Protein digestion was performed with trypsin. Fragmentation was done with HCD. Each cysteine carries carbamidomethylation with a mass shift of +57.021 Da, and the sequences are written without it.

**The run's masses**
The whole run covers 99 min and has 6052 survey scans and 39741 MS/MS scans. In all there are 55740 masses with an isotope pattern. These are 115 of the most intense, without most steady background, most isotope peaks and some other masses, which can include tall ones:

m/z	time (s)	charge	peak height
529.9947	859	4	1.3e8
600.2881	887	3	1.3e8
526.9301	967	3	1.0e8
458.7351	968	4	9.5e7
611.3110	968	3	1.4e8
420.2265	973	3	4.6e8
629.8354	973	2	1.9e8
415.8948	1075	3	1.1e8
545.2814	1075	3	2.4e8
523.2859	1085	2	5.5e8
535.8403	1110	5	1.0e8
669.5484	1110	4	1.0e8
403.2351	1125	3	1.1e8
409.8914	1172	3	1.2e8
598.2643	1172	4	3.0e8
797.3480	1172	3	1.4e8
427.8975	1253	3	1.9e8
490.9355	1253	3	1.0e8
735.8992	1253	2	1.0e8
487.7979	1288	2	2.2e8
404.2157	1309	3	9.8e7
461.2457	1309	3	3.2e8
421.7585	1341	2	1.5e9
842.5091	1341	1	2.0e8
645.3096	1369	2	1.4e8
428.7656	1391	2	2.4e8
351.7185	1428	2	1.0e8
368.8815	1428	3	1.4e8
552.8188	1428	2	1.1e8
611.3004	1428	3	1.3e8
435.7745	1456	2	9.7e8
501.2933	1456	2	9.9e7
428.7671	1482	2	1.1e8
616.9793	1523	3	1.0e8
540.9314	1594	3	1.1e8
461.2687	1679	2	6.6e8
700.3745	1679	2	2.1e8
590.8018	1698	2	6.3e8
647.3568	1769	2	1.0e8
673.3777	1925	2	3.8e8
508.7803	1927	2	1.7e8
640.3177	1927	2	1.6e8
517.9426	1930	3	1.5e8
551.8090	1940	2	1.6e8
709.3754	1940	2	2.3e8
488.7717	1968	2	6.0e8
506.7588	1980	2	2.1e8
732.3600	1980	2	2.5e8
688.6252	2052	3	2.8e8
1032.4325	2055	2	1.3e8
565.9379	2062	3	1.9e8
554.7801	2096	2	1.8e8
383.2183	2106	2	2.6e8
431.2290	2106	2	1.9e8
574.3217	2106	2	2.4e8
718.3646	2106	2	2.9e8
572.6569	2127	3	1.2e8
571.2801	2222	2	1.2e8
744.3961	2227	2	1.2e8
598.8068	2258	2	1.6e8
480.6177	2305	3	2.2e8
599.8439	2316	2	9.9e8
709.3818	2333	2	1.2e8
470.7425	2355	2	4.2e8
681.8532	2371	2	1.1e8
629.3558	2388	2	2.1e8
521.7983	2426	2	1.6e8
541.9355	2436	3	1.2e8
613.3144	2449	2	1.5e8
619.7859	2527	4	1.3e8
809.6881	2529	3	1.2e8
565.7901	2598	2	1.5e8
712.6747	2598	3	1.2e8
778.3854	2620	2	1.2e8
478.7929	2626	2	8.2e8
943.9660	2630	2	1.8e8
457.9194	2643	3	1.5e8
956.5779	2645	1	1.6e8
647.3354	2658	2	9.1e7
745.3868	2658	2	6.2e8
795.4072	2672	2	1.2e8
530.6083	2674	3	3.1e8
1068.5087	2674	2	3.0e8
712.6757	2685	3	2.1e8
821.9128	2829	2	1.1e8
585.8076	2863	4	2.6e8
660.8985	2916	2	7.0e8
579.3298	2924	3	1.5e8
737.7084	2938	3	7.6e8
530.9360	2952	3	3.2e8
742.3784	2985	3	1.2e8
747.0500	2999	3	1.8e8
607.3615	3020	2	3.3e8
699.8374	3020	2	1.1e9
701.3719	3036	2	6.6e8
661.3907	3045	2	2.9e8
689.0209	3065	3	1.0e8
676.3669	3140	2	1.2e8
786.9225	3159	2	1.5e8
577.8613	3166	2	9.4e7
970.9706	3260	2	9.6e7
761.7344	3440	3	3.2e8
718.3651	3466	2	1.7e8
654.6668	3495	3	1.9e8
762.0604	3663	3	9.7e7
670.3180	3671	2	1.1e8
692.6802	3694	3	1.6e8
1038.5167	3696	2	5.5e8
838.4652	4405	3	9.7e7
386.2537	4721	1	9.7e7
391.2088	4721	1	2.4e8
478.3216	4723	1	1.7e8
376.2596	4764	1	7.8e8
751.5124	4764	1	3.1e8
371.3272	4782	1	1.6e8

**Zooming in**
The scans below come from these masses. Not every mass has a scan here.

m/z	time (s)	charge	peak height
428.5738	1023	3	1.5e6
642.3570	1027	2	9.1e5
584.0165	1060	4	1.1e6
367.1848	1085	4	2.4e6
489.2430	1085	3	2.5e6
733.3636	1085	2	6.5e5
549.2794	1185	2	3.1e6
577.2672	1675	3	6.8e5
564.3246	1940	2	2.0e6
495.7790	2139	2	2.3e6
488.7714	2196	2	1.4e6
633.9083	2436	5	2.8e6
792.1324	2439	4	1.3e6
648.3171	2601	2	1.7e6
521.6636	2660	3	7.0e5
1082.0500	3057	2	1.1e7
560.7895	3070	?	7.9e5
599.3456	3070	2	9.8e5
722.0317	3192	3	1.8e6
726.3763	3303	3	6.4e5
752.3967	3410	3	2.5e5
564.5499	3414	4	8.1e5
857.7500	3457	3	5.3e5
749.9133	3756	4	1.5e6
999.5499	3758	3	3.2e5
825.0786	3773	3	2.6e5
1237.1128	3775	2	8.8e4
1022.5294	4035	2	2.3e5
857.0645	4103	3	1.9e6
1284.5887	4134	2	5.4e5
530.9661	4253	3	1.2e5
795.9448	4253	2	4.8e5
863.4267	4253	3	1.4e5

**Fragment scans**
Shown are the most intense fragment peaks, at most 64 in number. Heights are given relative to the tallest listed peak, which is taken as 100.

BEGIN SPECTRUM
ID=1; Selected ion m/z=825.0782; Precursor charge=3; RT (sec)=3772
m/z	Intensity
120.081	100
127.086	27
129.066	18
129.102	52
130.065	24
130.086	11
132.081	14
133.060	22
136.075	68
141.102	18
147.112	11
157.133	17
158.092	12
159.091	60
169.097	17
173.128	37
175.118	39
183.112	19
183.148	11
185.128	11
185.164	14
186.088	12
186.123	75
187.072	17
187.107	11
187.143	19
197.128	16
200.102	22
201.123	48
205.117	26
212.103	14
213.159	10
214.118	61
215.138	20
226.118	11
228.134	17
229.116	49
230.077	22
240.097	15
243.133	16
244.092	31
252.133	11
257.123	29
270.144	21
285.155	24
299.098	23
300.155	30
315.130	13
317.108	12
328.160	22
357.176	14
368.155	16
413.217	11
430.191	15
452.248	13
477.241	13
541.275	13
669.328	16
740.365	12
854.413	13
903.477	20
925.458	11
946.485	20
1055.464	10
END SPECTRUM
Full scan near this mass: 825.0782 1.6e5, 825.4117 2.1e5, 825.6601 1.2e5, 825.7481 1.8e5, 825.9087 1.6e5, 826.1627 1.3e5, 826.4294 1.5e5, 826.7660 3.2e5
Assigned peaks: y2 205.117 | b2 214.118 | b3 285.155 | b4 413.217 | b5 541.275 | b6 669.328 | b7 740.365 | b9 854.413 | b10 925.458 | y2-H2O 187.107 | a2 186.123
Assignment: NVAQQQAGGAADQLSSLSLNDSLVS, fairly high, 90%

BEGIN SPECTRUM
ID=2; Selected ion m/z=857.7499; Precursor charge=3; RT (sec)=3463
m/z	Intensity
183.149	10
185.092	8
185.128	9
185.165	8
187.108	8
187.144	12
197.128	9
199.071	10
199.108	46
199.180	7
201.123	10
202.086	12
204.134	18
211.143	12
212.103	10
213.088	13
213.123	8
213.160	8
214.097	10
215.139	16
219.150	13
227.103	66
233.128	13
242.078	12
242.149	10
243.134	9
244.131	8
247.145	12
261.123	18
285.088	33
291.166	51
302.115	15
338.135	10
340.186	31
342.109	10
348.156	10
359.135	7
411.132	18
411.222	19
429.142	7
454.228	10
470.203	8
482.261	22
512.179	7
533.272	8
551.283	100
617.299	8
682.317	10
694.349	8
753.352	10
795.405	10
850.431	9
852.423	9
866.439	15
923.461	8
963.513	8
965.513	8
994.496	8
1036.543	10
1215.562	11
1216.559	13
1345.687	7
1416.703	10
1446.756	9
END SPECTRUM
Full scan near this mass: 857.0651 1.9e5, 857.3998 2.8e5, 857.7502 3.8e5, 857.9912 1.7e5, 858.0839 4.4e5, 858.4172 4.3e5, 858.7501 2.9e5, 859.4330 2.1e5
Assigned peaks: y2 204.134 | y3 291.166 | y4 454.228 | y5 551.283 | y8 850.431 | y9 963.513 | y9++ 482.261 | y14 1416.703 | b2 302.115 | b3 359.135 | y2-NH3 187.108 | y5-H2O 533.272 | internal AAV 242.149 | internal PEL 340.186 | internal PYS 348.156 | internal PELA 411.222
Assignment: WDGSEPELAAVATGSHIDAIPYSGK, fairly high, 90%

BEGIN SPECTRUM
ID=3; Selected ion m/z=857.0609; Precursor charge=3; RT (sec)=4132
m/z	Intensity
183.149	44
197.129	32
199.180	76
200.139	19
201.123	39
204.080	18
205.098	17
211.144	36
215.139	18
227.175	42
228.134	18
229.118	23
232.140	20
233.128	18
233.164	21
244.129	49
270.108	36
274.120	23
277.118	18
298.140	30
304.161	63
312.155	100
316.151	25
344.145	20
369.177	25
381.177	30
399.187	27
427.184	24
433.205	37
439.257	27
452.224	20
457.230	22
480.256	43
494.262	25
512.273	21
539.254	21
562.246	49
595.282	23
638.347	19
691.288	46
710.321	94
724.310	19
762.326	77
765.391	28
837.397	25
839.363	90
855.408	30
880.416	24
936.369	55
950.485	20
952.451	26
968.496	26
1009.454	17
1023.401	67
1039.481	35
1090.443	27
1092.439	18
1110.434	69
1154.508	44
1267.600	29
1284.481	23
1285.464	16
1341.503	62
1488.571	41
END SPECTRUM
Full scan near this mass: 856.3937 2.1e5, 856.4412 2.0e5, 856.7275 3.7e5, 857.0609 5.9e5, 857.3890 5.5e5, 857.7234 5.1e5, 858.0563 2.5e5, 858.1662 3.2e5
Assigned peaks: y2 232.140 | y4 452.224 | y5 539.254 | y7 710.321 | y8 839.363 | y9 952.451 | y10 1039.481 | y11 1154.508 | y12 1267.600 | b3 244.129 | b10 1090.443 | internal LDS-H2O 298.140 | internal LDS 316.151 | internal PLLD 439.257
Assignment: SGVFGSYDYNPLLDSLEGNSGYGR selected as M+2, fairly high, 85%

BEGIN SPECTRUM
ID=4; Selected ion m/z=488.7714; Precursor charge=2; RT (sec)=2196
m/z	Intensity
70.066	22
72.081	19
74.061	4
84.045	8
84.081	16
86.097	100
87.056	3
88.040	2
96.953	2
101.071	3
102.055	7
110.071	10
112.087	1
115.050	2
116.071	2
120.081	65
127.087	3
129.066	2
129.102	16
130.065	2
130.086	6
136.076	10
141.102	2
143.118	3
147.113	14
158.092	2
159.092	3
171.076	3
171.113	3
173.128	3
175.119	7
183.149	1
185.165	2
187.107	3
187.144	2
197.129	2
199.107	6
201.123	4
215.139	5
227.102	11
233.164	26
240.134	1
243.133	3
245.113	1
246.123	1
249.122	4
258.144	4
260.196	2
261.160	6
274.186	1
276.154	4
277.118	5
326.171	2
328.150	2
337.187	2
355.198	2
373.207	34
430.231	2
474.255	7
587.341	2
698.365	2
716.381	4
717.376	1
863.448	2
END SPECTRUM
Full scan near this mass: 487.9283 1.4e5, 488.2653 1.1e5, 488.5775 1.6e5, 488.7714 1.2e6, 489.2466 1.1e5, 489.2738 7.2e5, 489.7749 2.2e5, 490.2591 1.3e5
Assigned peaks: y1 147.113 | y2 276.154 | y3 373.207 | y4 474.255 | y5 587.341 | y6 716.381 | y7 863.448 | b2 261.160 | y1-H2O 129.102 | y1-NH3 130.086 | y2-H2O 258.144 | y3-H2O 355.198 | y6-H2O 698.365 | a2 233.164 | internal TP-CO 171.113 | internal IT-CO 187.144 | internal IT-H2O 197.129 | internal TP 199.107 | internal IT 215.139 | internal PE 227.102 | internal EI 243.133 | internal FE-CO 249.122 | internal FE 277.118 | internal TPE 328.150 | Imm-P 70.066 | Imm-T 74.061 | Imm-E-H2O 84.045 | Imm-K-NH3 84.081 | Imm-L/I 86.097 | Imm-E 102.055 | Imm-F 120.081
Assignment: LFEITPEK, high, 99%

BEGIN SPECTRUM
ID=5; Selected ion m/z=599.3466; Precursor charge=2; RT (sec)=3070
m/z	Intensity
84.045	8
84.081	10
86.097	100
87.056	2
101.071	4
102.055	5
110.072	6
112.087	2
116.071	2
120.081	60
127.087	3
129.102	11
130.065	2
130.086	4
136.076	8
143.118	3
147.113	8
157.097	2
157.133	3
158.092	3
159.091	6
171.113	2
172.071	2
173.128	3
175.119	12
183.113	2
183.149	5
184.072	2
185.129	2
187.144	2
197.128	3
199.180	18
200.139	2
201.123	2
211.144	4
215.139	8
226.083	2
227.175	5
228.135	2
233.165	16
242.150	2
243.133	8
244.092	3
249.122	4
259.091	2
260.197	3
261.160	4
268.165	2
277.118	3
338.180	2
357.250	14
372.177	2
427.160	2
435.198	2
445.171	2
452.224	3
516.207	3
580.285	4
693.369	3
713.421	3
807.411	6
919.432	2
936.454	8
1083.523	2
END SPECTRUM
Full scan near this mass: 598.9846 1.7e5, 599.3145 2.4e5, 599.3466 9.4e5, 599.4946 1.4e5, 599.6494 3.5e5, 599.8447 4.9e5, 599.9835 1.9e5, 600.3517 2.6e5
Assigned peaks: y1 147.113 | y2 260.197 | y3 357.250 | b2 227.175 | y1-H2O 129.102 | y1-NH3 130.086 | a2 199.180 | internal AVP 268.165 | internal IEE 372.177 | internal EEW-H2O 427.160 | internal EEW 445.171 | internal EEWA 516.207 | Imm-E-H2O 84.045 | Imm-K-NH3 84.081 | Imm-L/I 86.097 | Imm-E 102.055 | Imm-W 159.091
Assignment: LIEEWAVPLK, high, 98%

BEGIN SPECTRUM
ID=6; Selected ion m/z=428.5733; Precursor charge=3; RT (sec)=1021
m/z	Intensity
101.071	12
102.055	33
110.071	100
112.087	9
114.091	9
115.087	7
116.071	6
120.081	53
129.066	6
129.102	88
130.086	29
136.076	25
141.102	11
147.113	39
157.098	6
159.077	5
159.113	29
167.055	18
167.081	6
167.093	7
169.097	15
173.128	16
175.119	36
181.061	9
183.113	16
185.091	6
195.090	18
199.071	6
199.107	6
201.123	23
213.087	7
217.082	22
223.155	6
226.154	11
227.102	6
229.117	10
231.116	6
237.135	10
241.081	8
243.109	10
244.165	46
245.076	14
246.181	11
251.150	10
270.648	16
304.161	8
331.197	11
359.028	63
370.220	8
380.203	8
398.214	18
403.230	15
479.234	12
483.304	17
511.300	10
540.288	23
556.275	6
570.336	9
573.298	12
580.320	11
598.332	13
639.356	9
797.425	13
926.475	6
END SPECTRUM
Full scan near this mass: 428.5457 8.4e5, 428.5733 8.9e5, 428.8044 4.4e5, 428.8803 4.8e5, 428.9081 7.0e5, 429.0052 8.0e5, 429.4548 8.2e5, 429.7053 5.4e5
Assigned peaks: y1 147.113 | y2 244.165 | y3 331.197 | y5 573.298 | b4 398.214 | b5 511.300 | b6 598.332 | y1-H2O 129.102 | y1-NH3 130.086 | y2-H2O 226.154 | y3-H2O++ 157.098 | y5-NH3 556.275 | b2-NH3 237.135 | b4-H2O 380.203 | b6-H2O 580.320 | a4 370.220 | a5 483.304 | a6 570.336 | Imm-Q 101.071 | Imm-R-NH3 112.087
Assignment: RPGSLSLNQSPK, high, 99%

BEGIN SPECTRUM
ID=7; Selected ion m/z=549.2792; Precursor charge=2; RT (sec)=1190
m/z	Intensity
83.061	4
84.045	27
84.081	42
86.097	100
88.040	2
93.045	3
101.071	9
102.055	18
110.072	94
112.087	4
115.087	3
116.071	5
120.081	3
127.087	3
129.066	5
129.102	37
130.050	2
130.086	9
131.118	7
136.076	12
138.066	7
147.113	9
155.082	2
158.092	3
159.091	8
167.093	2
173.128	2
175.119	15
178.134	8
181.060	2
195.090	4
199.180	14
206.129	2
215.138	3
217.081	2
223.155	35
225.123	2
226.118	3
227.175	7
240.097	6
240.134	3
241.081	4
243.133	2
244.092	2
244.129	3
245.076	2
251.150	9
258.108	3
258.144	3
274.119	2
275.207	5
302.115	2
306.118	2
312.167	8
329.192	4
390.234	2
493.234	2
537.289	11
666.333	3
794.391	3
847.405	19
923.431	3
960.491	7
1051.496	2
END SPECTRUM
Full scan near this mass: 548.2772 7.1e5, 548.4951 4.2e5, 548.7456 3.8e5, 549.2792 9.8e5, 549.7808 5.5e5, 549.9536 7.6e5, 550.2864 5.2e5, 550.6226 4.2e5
Assigned peaks: y1 175.119 | y3 329.192 | y8 847.405 | y9 960.491 | b2 251.150 | b9 923.431 | y1-NH3 158.092 | y3-NH3 312.167 | a2 223.155 | internal PG-CO 127.087 | internal PG 155.082 | internal IGS-H2O 240.134 | internal IGS 258.144 | internal SW 274.119 | Imm-L/I 86.097 | Imm-H 110.072 | Imm-R-NH3 112.087 | Imm-W 159.091
Assignment: HIGSTSWPGR, fairly high, 90%

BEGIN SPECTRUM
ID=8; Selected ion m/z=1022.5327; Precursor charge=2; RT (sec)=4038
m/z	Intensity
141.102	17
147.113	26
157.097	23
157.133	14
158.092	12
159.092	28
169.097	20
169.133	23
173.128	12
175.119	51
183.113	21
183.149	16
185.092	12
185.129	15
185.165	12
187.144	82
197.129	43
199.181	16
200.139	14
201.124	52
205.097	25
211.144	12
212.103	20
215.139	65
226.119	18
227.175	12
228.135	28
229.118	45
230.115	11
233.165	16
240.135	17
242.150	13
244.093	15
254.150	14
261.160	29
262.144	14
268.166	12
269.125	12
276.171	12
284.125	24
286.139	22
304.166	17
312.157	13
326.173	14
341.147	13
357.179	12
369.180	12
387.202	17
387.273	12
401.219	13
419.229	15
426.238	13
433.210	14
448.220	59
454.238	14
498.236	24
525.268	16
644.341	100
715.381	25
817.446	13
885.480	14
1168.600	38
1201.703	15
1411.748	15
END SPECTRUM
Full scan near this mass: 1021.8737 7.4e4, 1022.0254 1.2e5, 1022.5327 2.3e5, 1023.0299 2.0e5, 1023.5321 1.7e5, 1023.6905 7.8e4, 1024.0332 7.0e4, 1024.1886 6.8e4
Assigned peaks: y1 147.113 | y3 448.220 | y5 644.341 | y6 715.381 | y8 885.480 | y11 1168.600 | b2 215.139 | b4 419.229 | b2-H2O 197.129 | b4-H2O 401.219 | a2 187.144 | internal GLA 242.150 | internal ADG 244.093 | internal APV 268.166 | internal PAD 284.125 | internal GVE 286.139 | internal FGV 304.166 | internal VEP 326.173 | internal PADG 341.147 | internal ADGL 357.179 | internal FGVE 433.210 | internal PVWD 498.236 | internal PADGLA 525.268 | Imm-W 159.092
Assignment: TLFGVEVEPADGLAPVWDK selected as M+1, fairly high, 90%

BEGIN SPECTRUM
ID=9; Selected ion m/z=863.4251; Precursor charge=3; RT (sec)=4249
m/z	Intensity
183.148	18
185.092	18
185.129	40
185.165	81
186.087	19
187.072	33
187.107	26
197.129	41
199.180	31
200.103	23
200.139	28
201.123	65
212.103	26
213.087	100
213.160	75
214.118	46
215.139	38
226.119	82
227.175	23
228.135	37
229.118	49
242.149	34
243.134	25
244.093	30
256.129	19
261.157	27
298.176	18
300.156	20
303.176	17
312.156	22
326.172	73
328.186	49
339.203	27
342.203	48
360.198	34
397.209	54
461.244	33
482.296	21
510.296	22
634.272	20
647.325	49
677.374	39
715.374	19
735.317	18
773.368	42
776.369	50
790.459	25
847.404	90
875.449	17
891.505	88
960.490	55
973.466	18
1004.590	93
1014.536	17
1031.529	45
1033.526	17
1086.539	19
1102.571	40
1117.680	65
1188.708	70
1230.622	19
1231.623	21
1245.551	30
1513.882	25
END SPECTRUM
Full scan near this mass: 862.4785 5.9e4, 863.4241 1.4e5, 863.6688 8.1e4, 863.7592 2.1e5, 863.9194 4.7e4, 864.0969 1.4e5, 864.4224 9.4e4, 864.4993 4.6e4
Assigned peaks: y2 303.176 | y3 360.198 | y4 461.244 | y5 647.325 | y6 776.369 | y7 847.404 | y8 960.490 | y9 1031.529 | y10 1102.571 | y11 1230.622 | b2 213.160 | b3 342.203 | b12 1245.551 | a2 185.165 | internal GGE 244.093 | internal GEI 300.156 | y11 isotope 1231.623
Assignment: VLELDTESDGGEIQAALAEWTGQR, high, 99%

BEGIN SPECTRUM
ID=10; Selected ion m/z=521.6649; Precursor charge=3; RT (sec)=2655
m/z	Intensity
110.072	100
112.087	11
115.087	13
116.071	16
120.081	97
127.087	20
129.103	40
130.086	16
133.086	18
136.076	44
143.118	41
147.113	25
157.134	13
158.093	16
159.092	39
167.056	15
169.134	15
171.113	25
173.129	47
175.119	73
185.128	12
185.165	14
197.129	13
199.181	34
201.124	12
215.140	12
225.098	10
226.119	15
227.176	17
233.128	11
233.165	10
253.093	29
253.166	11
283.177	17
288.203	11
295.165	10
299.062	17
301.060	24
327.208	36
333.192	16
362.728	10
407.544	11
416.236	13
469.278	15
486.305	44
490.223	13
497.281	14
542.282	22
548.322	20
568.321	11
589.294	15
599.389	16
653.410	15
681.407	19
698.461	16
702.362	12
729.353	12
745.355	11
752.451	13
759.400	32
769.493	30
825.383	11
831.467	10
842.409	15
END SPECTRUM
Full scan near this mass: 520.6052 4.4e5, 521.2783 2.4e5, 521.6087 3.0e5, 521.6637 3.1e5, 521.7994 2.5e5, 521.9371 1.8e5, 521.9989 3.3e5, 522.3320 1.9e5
Assigned peaks: y1 175.119 | y2 288.203 | y4 486.305 | y5 599.389 | y6 698.461 | y7 769.493 | b4 497.281 | b5 568.321 | b6 681.407 | y1-NH3 158.093 | y4-NH3 469.278 | a6 653.410 | Imm-R-NH3 112.087
Assignment: RKPDALIAVLPTLR, high, 99%

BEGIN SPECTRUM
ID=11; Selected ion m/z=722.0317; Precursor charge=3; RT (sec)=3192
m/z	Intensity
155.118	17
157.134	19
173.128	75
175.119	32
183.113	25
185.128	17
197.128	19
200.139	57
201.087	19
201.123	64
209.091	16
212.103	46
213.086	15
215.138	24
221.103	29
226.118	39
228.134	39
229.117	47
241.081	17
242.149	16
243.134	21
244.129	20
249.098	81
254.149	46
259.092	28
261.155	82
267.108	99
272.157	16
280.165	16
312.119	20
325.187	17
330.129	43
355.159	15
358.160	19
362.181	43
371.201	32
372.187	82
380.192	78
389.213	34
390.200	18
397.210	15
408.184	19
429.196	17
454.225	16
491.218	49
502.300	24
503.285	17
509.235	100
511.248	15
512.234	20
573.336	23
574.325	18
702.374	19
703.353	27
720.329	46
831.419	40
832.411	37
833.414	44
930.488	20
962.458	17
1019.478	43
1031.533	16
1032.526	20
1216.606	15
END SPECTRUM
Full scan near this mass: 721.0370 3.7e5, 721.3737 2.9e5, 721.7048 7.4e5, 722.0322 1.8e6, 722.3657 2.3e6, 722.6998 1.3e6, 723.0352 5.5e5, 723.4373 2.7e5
Assigned peaks: y2 261.155 | y3 389.213 | y4 502.300 | y5 573.336 | y6 702.374 | y7 831.419 | y8 930.488 | y9 1031.533 | b2 267.108 | b3 380.192 | b4 509.235 | b6 720.329 | b7 833.414 | b8 962.458 | b9 1019.478 | y2-NH3 244.129 | y3-H2O 371.201 | y3-NH3 372.187 | b2-H2O 249.098 | b3-H2O 362.181 | internal AI-CO 157.134 | internal TV-CO 173.128 | internal TV-H2O 183.113 | internal AI 185.128 | internal LT-H2O 197.128 | internal NL-CO 200.139 | internal EA 201.087 | internal TV 201.123 | internal PN 212.103 | internal LT 215.138 | internal NL 228.134 | internal VE 229.117 | internal EE-H2O 241.081 | internal IQ 242.149 | internal LE 243.134 | internal GLT-H2O 254.149 | internal EE 259.092 | internal GLT 272.157 | internal EEA-H2O 312.119 | internal PNL 325.187 | internal EEA 330.129 | internal VEE 358.160 | internal VEEA 429.196 | internal LEPN 454.225 | internal PNLEG 511.248
Assignment: EHLEPNLEGLTVEEAIQNK selected as M+1, medium, 75%

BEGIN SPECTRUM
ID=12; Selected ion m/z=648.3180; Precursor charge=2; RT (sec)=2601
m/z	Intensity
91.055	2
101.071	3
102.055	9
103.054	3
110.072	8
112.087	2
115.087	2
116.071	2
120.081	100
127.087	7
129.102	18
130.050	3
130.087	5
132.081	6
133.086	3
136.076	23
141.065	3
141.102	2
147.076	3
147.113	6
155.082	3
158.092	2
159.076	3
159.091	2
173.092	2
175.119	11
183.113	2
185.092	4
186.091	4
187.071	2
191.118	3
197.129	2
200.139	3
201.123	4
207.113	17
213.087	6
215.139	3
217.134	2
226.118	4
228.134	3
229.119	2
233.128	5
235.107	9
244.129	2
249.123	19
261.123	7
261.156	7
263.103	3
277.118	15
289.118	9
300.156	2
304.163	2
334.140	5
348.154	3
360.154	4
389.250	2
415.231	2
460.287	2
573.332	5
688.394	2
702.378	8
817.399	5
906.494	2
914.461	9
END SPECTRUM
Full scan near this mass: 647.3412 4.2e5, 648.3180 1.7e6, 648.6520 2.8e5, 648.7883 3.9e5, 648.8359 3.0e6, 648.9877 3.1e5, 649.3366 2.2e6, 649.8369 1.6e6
Assigned peaks: y1 175.119 | y2 304.163 | y5 573.332 | y6 702.378 | y7 817.399 | y8 914.461 | b2 235.107 | y1-NH3 158.092 | a2 207.113 | internal EG-CO 159.076 | internal PD-CO 185.092 | internal EG 187.071 | internal PD 213.087 | internal FPD 360.154 | Imm-E 102.055 | Imm-R-NH3 112.087 | Imm-F 120.081 | Imm-Y 136.076
Assignment: AYFPDEGVLER, high, 99%

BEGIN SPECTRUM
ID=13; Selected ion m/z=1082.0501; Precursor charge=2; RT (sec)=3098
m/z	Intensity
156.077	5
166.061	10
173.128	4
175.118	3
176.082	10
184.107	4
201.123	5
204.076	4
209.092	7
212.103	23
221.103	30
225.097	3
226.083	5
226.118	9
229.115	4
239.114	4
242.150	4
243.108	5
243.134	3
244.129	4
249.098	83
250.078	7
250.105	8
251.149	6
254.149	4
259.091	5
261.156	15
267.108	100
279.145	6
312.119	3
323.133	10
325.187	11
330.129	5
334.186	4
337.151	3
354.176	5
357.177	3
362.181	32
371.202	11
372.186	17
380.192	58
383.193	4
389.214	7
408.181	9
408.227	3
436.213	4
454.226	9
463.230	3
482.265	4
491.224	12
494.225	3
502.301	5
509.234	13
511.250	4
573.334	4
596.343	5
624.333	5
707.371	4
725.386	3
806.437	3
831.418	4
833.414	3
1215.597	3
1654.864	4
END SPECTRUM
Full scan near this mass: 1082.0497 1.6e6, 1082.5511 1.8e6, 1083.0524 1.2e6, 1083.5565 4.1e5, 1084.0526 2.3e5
Assigned peaks: y2 261.156 | y3 389.214 | y4 502.301 | y5 573.334 | y7 831.418 | y15 1654.864 | b2 267.108 | b3 380.192 | b4 509.234 | b7 833.414 | y2-NH3 244.129 | y3-H2O 371.202 | y3-NH3 372.186 | b2-H2O 249.098 | b3-H2O 362.181 | b4-H2O 491.224 | b11-H2O 1215.597 | a2 239.114 | internal TV-CO 173.128 | internal PN-CO 184.107 | internal TV 201.123 | internal PN 212.103 | internal IQ 242.150 | internal QN 243.108 | internal LE 243.134 | internal HL 251.149 | internal EE 259.091 | internal EEA-H2O 312.119 | internal PNL 325.187 | internal EEA 330.129 | internal NLE 357.177 | internal LEPN 454.226 | internal PNLEG 511.250 | internal PNLEGL 624.333
Assignment: EHLEPNLEGLTVEEAIQNK, high, 99%

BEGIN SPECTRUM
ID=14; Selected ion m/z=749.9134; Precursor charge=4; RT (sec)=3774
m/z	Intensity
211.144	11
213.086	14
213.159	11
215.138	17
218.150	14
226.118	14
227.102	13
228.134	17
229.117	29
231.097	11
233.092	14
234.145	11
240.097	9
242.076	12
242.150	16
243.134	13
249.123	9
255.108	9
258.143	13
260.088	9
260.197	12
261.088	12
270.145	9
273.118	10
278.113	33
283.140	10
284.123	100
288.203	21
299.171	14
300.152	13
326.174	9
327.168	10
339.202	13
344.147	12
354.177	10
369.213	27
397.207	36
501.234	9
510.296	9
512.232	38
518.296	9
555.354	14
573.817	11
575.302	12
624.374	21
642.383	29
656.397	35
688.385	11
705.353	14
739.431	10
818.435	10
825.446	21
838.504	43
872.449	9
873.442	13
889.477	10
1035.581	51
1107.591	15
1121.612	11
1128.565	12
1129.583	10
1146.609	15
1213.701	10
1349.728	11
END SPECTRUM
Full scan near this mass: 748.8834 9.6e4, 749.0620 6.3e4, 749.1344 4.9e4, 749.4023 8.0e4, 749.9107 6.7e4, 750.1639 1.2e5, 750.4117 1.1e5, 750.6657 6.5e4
Assigned peaks: y2 218.150 | y5 575.302 | y6 688.385 | y7 825.446 | y9 1035.581 | y9++ 518.296 | y21++ 1129.583 | b5 555.354 | b6 642.383 | b7 739.431 | b8 838.504 | b11 1121.612 | b13 1349.728 | b25+++ 889.477 | y10-NH3 1146.609 | y10-NH3++ 573.817 | y16-NH3++ 873.442 | b3-H2O 339.202 | b6-H2O 624.374 | internal ANS-H2O 255.108 | internal ANS 273.118 | internal PAD 284.123 | internal IAN 299.171 | internal DID 344.147 | internal PADI 397.207 | internal PADID 512.232 | internal PIHIDE 705.353
Assignment: KLDVVSPVPADIDIANSVQPIHIDEIAK, fairly high, 90%

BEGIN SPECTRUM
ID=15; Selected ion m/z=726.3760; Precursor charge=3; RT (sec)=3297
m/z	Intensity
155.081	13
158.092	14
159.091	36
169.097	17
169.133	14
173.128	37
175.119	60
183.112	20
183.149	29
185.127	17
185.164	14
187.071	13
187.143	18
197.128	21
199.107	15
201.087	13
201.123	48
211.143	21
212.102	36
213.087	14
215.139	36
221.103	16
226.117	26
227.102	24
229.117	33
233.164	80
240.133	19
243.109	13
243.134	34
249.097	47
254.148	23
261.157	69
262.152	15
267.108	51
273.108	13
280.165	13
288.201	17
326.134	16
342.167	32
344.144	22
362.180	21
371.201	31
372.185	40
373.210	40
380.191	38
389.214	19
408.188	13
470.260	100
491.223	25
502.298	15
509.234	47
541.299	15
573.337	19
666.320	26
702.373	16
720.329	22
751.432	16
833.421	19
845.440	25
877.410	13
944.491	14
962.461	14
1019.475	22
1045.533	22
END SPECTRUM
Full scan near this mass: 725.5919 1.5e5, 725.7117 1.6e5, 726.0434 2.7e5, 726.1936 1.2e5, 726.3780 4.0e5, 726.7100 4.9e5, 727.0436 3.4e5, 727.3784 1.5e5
Relative to scan 13, the neutral mass is about 14.02 Da heavier. The peaks in common include that scan's b2, b3, b4, b7, y2, y3, y4 and y5. Moved by the same mass: scan 13's y7 to 845.440.
Assigned peaks: y2 261.157 | y3 389.214 | y4 502.298 | y5 573.337 | y6 702.373 | y7 845.440 | y8 944.491 | y9 1045.533 | b2 267.108 | b3 380.191 | b4 509.234 | b6 720.329 | b7 833.421 | b8 962.461 | b9 1019.475 | y3-H2O 371.201 | y3-NH3 372.185 | b2-H2O 249.097 | b3-H2O 362.180 | b4-H2O 491.223 | internal E(+14.02)EA-H2O 326.134 | internal E(+14.02)EA 344.144
Assignment: EHLEPNLEGLTVE(+14.02)EAIQNK, fairly high, 85%; else EHLEPNLEGLTVEE(+14.02)AIQNK, very low, 5%
The site of the modification is ambiguous.

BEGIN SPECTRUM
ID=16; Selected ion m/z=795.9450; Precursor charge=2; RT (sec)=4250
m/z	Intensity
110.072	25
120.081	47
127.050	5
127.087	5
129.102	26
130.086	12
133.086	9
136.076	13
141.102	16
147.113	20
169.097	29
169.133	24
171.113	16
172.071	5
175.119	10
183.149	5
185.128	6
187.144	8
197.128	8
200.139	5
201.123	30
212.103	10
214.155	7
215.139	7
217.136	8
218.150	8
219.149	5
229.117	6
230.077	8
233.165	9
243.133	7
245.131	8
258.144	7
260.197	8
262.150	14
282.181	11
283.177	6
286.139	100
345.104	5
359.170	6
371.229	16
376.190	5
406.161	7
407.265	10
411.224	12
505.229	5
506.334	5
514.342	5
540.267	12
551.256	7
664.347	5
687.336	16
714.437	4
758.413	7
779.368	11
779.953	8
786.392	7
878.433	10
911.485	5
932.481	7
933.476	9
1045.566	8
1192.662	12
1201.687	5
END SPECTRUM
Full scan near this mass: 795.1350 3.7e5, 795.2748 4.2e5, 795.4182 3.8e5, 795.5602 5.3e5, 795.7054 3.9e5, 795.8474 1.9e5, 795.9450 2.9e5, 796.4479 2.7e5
Assigned peaks: y1 147.113 | y2 260.197 | y3 407.265 | y4 506.334 | y7 911.485 | y10 1192.662 | b2 171.113 | b3 286.139 | y1-H2O 129.102 | y1-NH3 130.086 | a3 258.144 | internal IPA 282.181 | internal EEF 406.161 | internal PAIE 411.224 | internal EEFV 505.229 | internal PAIEE 540.267 | internal PAIEEF 687.336 | Imm-F 120.081
Assignment: IGDIPAIEEFVFLK, high, 99%

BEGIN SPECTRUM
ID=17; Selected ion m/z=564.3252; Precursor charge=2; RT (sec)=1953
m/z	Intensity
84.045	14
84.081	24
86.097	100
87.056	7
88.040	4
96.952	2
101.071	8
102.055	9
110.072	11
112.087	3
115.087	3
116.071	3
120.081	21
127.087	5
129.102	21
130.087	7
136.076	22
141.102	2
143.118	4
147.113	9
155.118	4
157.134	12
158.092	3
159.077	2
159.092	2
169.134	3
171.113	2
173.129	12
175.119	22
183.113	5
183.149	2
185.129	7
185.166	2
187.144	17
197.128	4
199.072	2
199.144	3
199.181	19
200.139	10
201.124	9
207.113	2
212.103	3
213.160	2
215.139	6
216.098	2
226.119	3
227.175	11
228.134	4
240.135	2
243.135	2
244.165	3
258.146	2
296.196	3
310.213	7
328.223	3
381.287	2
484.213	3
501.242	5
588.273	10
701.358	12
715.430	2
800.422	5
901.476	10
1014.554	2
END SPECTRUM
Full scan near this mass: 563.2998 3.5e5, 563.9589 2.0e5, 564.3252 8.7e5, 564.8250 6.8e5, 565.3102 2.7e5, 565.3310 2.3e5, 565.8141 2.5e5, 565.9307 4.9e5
Assigned peaks: y1 175.119 | y4 501.242 | y5 588.273 | y6 701.358 | y7 800.422 | y8 901.476 | y9 1014.554 | b2 227.175 | b3 328.223 | y1-NH3 158.092 | y4-NH3 484.213 | b3-H2O 310.213 | a2 199.181 | internal TV-CO 173.129 | internal TV-H2O 183.113 | internal VL-CO 185.166 | internal LT-CO 187.144 | internal LT-H2O 197.128 | internal TV 201.124 | internal PN 212.103 | internal VL 213.160 | internal LT 215.139 | Imm-L/I 86.097 | Imm-N 87.056 | Imm-D 88.040 | Imm-R-NH3 112.087
Assignment: ILTVLSPNDR, high, 99%

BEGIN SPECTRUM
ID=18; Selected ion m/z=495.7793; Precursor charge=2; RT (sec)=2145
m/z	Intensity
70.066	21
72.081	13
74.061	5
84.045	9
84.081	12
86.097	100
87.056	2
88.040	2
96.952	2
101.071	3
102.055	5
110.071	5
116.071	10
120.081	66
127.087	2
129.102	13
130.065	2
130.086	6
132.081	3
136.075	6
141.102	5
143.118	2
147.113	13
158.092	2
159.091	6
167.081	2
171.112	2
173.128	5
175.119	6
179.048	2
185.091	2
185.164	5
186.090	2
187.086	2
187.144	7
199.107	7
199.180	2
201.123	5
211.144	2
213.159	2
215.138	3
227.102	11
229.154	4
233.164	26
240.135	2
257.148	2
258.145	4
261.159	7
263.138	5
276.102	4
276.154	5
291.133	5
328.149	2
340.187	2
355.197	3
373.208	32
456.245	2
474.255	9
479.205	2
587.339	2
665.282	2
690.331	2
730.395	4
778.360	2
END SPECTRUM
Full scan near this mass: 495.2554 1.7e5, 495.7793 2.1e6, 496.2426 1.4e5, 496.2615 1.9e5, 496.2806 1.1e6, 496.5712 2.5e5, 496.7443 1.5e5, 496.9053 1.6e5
Against scan 4, the neutral mass is about 14.02 Da heavier. Recurring here: scan 4's b2, y1, y2, y3, y4 and y5. Moved by the same mass: scan 4's y6 to 730.395.
Assigned peaks: y1 147.113 | y2 276.154 | y3 373.208 | y4 474.255 | y5 587.339 | y6 730.395 | b2 261.159 | y1-H2O 129.102 | y1-NH3 130.086 | y2-H2O 258.145 | y3-H2O 355.197 | y4-H2O 456.245 | a2 233.164 | internal TP-CO 171.112 | internal IT-CO 187.144 | internal TP 199.107 | internal IT 215.138 | internal PE 227.102 | internal E(+14.02)I-CO 229.154 | internal E(+14.02)I 257.148 | internal FE(+14.02)-CO 263.138 | internal FE(+14.02) 291.133 | internal TPE 328.149 | Imm-P 70.066 | Imm-T 74.061 | Imm-E-H2O 84.045 | Imm-K-NH3 84.081 | Imm-L/I 86.097 | Imm-E 102.055 | Imm-F 120.081
Assignment: LFE(+14.02)ITPEK, fairly high, 90%

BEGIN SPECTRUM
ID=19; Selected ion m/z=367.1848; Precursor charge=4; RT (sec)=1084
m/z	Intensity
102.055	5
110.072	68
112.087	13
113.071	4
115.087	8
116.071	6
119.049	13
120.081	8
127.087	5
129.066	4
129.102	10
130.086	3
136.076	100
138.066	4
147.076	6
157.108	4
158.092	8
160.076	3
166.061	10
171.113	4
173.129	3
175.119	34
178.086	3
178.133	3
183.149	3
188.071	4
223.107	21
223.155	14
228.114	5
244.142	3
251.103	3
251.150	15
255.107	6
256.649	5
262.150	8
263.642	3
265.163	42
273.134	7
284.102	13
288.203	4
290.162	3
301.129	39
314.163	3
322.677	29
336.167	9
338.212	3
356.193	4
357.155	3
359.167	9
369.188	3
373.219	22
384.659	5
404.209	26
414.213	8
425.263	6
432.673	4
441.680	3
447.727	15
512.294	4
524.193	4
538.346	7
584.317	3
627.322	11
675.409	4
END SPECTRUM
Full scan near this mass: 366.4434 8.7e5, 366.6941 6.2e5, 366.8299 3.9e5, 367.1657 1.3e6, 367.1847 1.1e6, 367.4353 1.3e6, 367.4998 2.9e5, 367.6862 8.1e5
Assigned peaks: y1 175.119 | y3 373.219 | y4++ 265.163 | y5++ 322.677 | y6++ 404.209 | y7++ 447.727 | b2 301.129 | b3 414.213 | y1-H2O 157.108 | y1-NH3 158.092 | y3-NH3 356.193 | y4-NH3 512.294 | y4-NH3++ 256.649 | y5-NH3 627.322 | y5-NH3++ 314.163 | a2 273.134 | internal LG 171.113 | internal SY-CO 223.107 | internal HL-CO 223.155 | internal SY 251.103 | internal HL 251.150 | internal DRP 369.188 | Imm-H 110.072 | Imm-R-NH3 112.087 | Imm-Y 136.076
Assignment: YHLGTSYDRPTR, high, 99%

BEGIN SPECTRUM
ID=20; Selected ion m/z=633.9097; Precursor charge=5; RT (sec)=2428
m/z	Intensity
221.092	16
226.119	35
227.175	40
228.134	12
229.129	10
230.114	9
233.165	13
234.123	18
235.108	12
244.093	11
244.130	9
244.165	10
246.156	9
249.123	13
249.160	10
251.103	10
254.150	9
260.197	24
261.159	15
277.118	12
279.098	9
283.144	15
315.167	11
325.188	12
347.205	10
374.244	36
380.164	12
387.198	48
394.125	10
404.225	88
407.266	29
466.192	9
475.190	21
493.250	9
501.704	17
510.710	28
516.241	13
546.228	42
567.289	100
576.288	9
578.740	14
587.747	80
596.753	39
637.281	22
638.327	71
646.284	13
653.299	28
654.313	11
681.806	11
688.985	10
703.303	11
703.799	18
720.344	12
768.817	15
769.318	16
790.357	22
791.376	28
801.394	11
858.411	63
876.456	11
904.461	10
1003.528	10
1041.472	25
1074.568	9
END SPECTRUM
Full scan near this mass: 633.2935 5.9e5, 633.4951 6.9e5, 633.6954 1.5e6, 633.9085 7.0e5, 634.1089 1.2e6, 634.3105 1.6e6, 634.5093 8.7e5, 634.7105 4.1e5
Assigned peaks: y2 246.156 | y3 347.205 | y4 404.225 | y5 567.289 | y6 638.327 | y7 801.394 | y8 858.411 | b2 244.093 | b9++ 475.190 | b10++ 510.710 | b11++ 546.228 | b12++ 596.753 | b13++ 646.284 | b14++ 681.806 | b22++ 1041.472 | y2-NH3 229.129 | y4-NH3 387.198 | b9-H2O++ 466.192 | b10-H2O++ 501.704 | b12-H2O++ 587.747 | b13-H2O++ 637.281 | internal GY 221.092 | internal TAA-H2O 226.119 | internal LL 227.175 | internal NL 228.134 | internal GTA 230.114 | internal YA 235.108 | internal TAA 244.130 | internal PVHGAN 576.288
Assignment: DQDGHGTHTAATVAGSPVHGANLLGYAYGTAR, fairly high, 90%
Looks chimeric with: NVTPQVQGVNFGGTNIMGEEYHHHEPDR/5 at m/z 633.29, with b3 315.167 | y4 516.241 | y5 653.299 | y6 790.357

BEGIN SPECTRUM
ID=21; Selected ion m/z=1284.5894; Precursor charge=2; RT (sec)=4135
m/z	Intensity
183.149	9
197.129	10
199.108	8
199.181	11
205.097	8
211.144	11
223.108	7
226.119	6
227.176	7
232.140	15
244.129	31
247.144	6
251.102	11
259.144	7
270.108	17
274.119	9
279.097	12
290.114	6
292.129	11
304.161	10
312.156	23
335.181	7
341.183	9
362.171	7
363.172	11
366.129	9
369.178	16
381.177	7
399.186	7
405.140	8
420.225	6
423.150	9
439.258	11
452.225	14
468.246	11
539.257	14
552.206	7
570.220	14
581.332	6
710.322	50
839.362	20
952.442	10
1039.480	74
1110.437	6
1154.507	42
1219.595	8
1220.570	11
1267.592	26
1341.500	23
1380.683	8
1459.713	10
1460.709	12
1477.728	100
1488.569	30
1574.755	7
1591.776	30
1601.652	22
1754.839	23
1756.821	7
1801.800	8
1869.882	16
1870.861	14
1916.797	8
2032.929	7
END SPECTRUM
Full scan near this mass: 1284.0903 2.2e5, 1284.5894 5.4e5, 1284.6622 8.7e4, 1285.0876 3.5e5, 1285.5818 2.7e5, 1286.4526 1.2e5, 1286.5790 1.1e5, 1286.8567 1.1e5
Assigned peaks: y2 232.140 | y4 452.225 | y5 539.257 | y7 710.322 | y8 839.362 | y9 952.442 | y10 1039.480 | y11 1154.507 | y12 1267.592 | y13 1380.683 | y14 1477.728 | y15 1591.776 | y16 1754.839 | y18 2032.929 | b3 244.129 | y14-H2O 1459.713 | y14-NH3 1460.709 | y15-NH3 1574.755 | b3-H2O 226.119 | internal PL-CO 183.149 | internal LL-CO 199.181 | internal FG 205.097 | internal PL 211.144 | internal SY-CO 223.108 | internal LL 227.176 | internal VF 247.144 | internal SY 251.102 | internal FGS-H2O 274.119 | internal YD 279.097 | internal FGS 292.129 | internal SYD 366.129 | internal GSYD 423.150 | internal PLLD 439.258
Assignment: SGVFGSYDYNPLLDSLEGNSGYGR selected as M+1, high, 99%

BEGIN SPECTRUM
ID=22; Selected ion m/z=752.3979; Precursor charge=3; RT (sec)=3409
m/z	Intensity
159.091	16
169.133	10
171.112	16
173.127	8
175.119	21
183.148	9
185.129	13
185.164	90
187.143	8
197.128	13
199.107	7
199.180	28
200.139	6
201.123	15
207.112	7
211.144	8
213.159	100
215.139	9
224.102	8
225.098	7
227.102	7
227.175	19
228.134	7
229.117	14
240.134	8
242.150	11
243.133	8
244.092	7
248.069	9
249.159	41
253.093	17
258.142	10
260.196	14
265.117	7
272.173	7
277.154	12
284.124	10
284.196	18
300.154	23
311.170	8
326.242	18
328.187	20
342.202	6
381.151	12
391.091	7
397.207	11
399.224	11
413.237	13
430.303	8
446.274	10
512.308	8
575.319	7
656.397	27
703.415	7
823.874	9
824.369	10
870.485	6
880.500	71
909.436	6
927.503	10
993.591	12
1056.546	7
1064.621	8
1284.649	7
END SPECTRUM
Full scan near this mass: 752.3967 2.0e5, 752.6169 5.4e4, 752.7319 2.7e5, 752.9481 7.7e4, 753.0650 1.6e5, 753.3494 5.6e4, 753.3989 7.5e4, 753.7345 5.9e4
Assigned peaks: y2 260.196 | y3 446.274 | y4 575.319 | y5 703.415 | y7 927.503 | y8 1056.546 | y10 1284.649 | y13++ 823.874 | b2 213.159 | b3 326.242 | a2 185.164 | internal GLS-H2O 240.134 | internal GLS 258.142 | internal LLG 284.196 | internal CDD 391.091 | Imm-W 159.091 | y13++ isotope 824.369
Assignment: VLLLGLSCDDLESHKEWIK, high, 99%

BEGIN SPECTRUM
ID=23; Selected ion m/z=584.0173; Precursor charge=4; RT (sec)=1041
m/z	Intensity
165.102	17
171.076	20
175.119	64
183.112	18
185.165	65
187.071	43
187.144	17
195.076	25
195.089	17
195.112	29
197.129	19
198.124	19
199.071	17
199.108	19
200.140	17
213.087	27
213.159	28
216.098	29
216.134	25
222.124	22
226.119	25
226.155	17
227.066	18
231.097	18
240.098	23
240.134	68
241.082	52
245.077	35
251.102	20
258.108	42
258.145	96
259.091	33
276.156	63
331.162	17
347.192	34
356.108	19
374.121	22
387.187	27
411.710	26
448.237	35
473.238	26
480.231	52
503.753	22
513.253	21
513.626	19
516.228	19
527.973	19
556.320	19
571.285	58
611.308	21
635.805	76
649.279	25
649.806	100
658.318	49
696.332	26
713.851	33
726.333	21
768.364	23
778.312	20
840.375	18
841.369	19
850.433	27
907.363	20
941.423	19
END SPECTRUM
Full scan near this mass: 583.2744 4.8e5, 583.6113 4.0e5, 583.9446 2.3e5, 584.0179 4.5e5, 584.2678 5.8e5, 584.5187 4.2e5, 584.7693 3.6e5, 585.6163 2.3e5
Assigned peaks: y2 276.156 | y6 778.312 | y7 907.363 | b4 480.231 | b6++ 411.710 | b8++ 503.753 | b10++ 649.806 | b11++ 713.851 | y2-H2O 258.145 | y3-H2O 387.187 | y4-H2O 516.228 | internal EED-H2O 356.108 | internal EED 374.121
Assignment: RHGEWRPSYEKEEDEEEK, high, 99%

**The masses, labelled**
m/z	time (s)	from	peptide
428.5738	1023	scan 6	RPGSLSLNQSPK
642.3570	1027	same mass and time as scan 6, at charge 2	RPGSLSLNQSPK
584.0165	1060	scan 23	RHGEWRPSYEKEEDEEEK
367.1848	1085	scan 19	YHLGTSYDRPTR
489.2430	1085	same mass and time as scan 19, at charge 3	YHLGTSYDRPTR
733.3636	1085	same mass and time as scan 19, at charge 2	YHLGTSYDRPTR
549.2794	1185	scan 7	HIGSTSWPGR
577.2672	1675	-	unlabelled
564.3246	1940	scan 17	ILTVLSPNDR
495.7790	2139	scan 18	LFE(+14.02)ITPEK
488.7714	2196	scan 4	LFEITPEK
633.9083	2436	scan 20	DQDGHGTHTAATVAGSPVHGANLLGYAYGTAR
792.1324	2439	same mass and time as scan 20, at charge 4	DQDGHGTHTAATVAGSPVHGANLLGYAYGTAR
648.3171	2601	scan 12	AYFPDEGVLER
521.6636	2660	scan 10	RKPDALIAVLPTLR
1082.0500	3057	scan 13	EHLEPNLEGLTVEEAIQNK
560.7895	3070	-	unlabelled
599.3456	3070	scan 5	LIEEWAVPLK
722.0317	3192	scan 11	EHLEPNLEGLTVEEAIQNK selected as M+1 (uncertain)
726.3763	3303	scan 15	EHLEPNLEGLTVE(+14.02)EAIQNK (site uncertain)
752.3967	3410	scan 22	VLLLGLSCDDLESHKEWIK
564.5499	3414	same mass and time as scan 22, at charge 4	VLLLGLSCDDLESHKEWIK
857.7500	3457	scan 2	WDGSEPELAAVATGSHIDAIPYSGK
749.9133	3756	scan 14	KLDVVSPVPADIDIANSVQPIHIDEIAK
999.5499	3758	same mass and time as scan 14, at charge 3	KLDVVSPVPADIDIANSVQPIHIDEIAK
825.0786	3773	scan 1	NVAQQQAGGAADQLSSLSLNDSLVS
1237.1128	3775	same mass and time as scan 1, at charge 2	NVAQQQAGGAADQLSSLSLNDSLVS
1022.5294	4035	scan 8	TLFGVEVEPADGLAPVWDK selected as M+1
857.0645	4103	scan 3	SGVFGSYDYNPLLDSLEGNSGYGR selected as M+2
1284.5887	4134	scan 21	SGVFGSYDYNPLLDSLEGNSGYGR selected as M+1
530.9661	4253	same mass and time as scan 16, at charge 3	IGDIPAIEEFVFLK
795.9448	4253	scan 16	IGDIPAIEEFVFLK
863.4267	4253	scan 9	VLELDTESDGGEIQAALAEWTGQR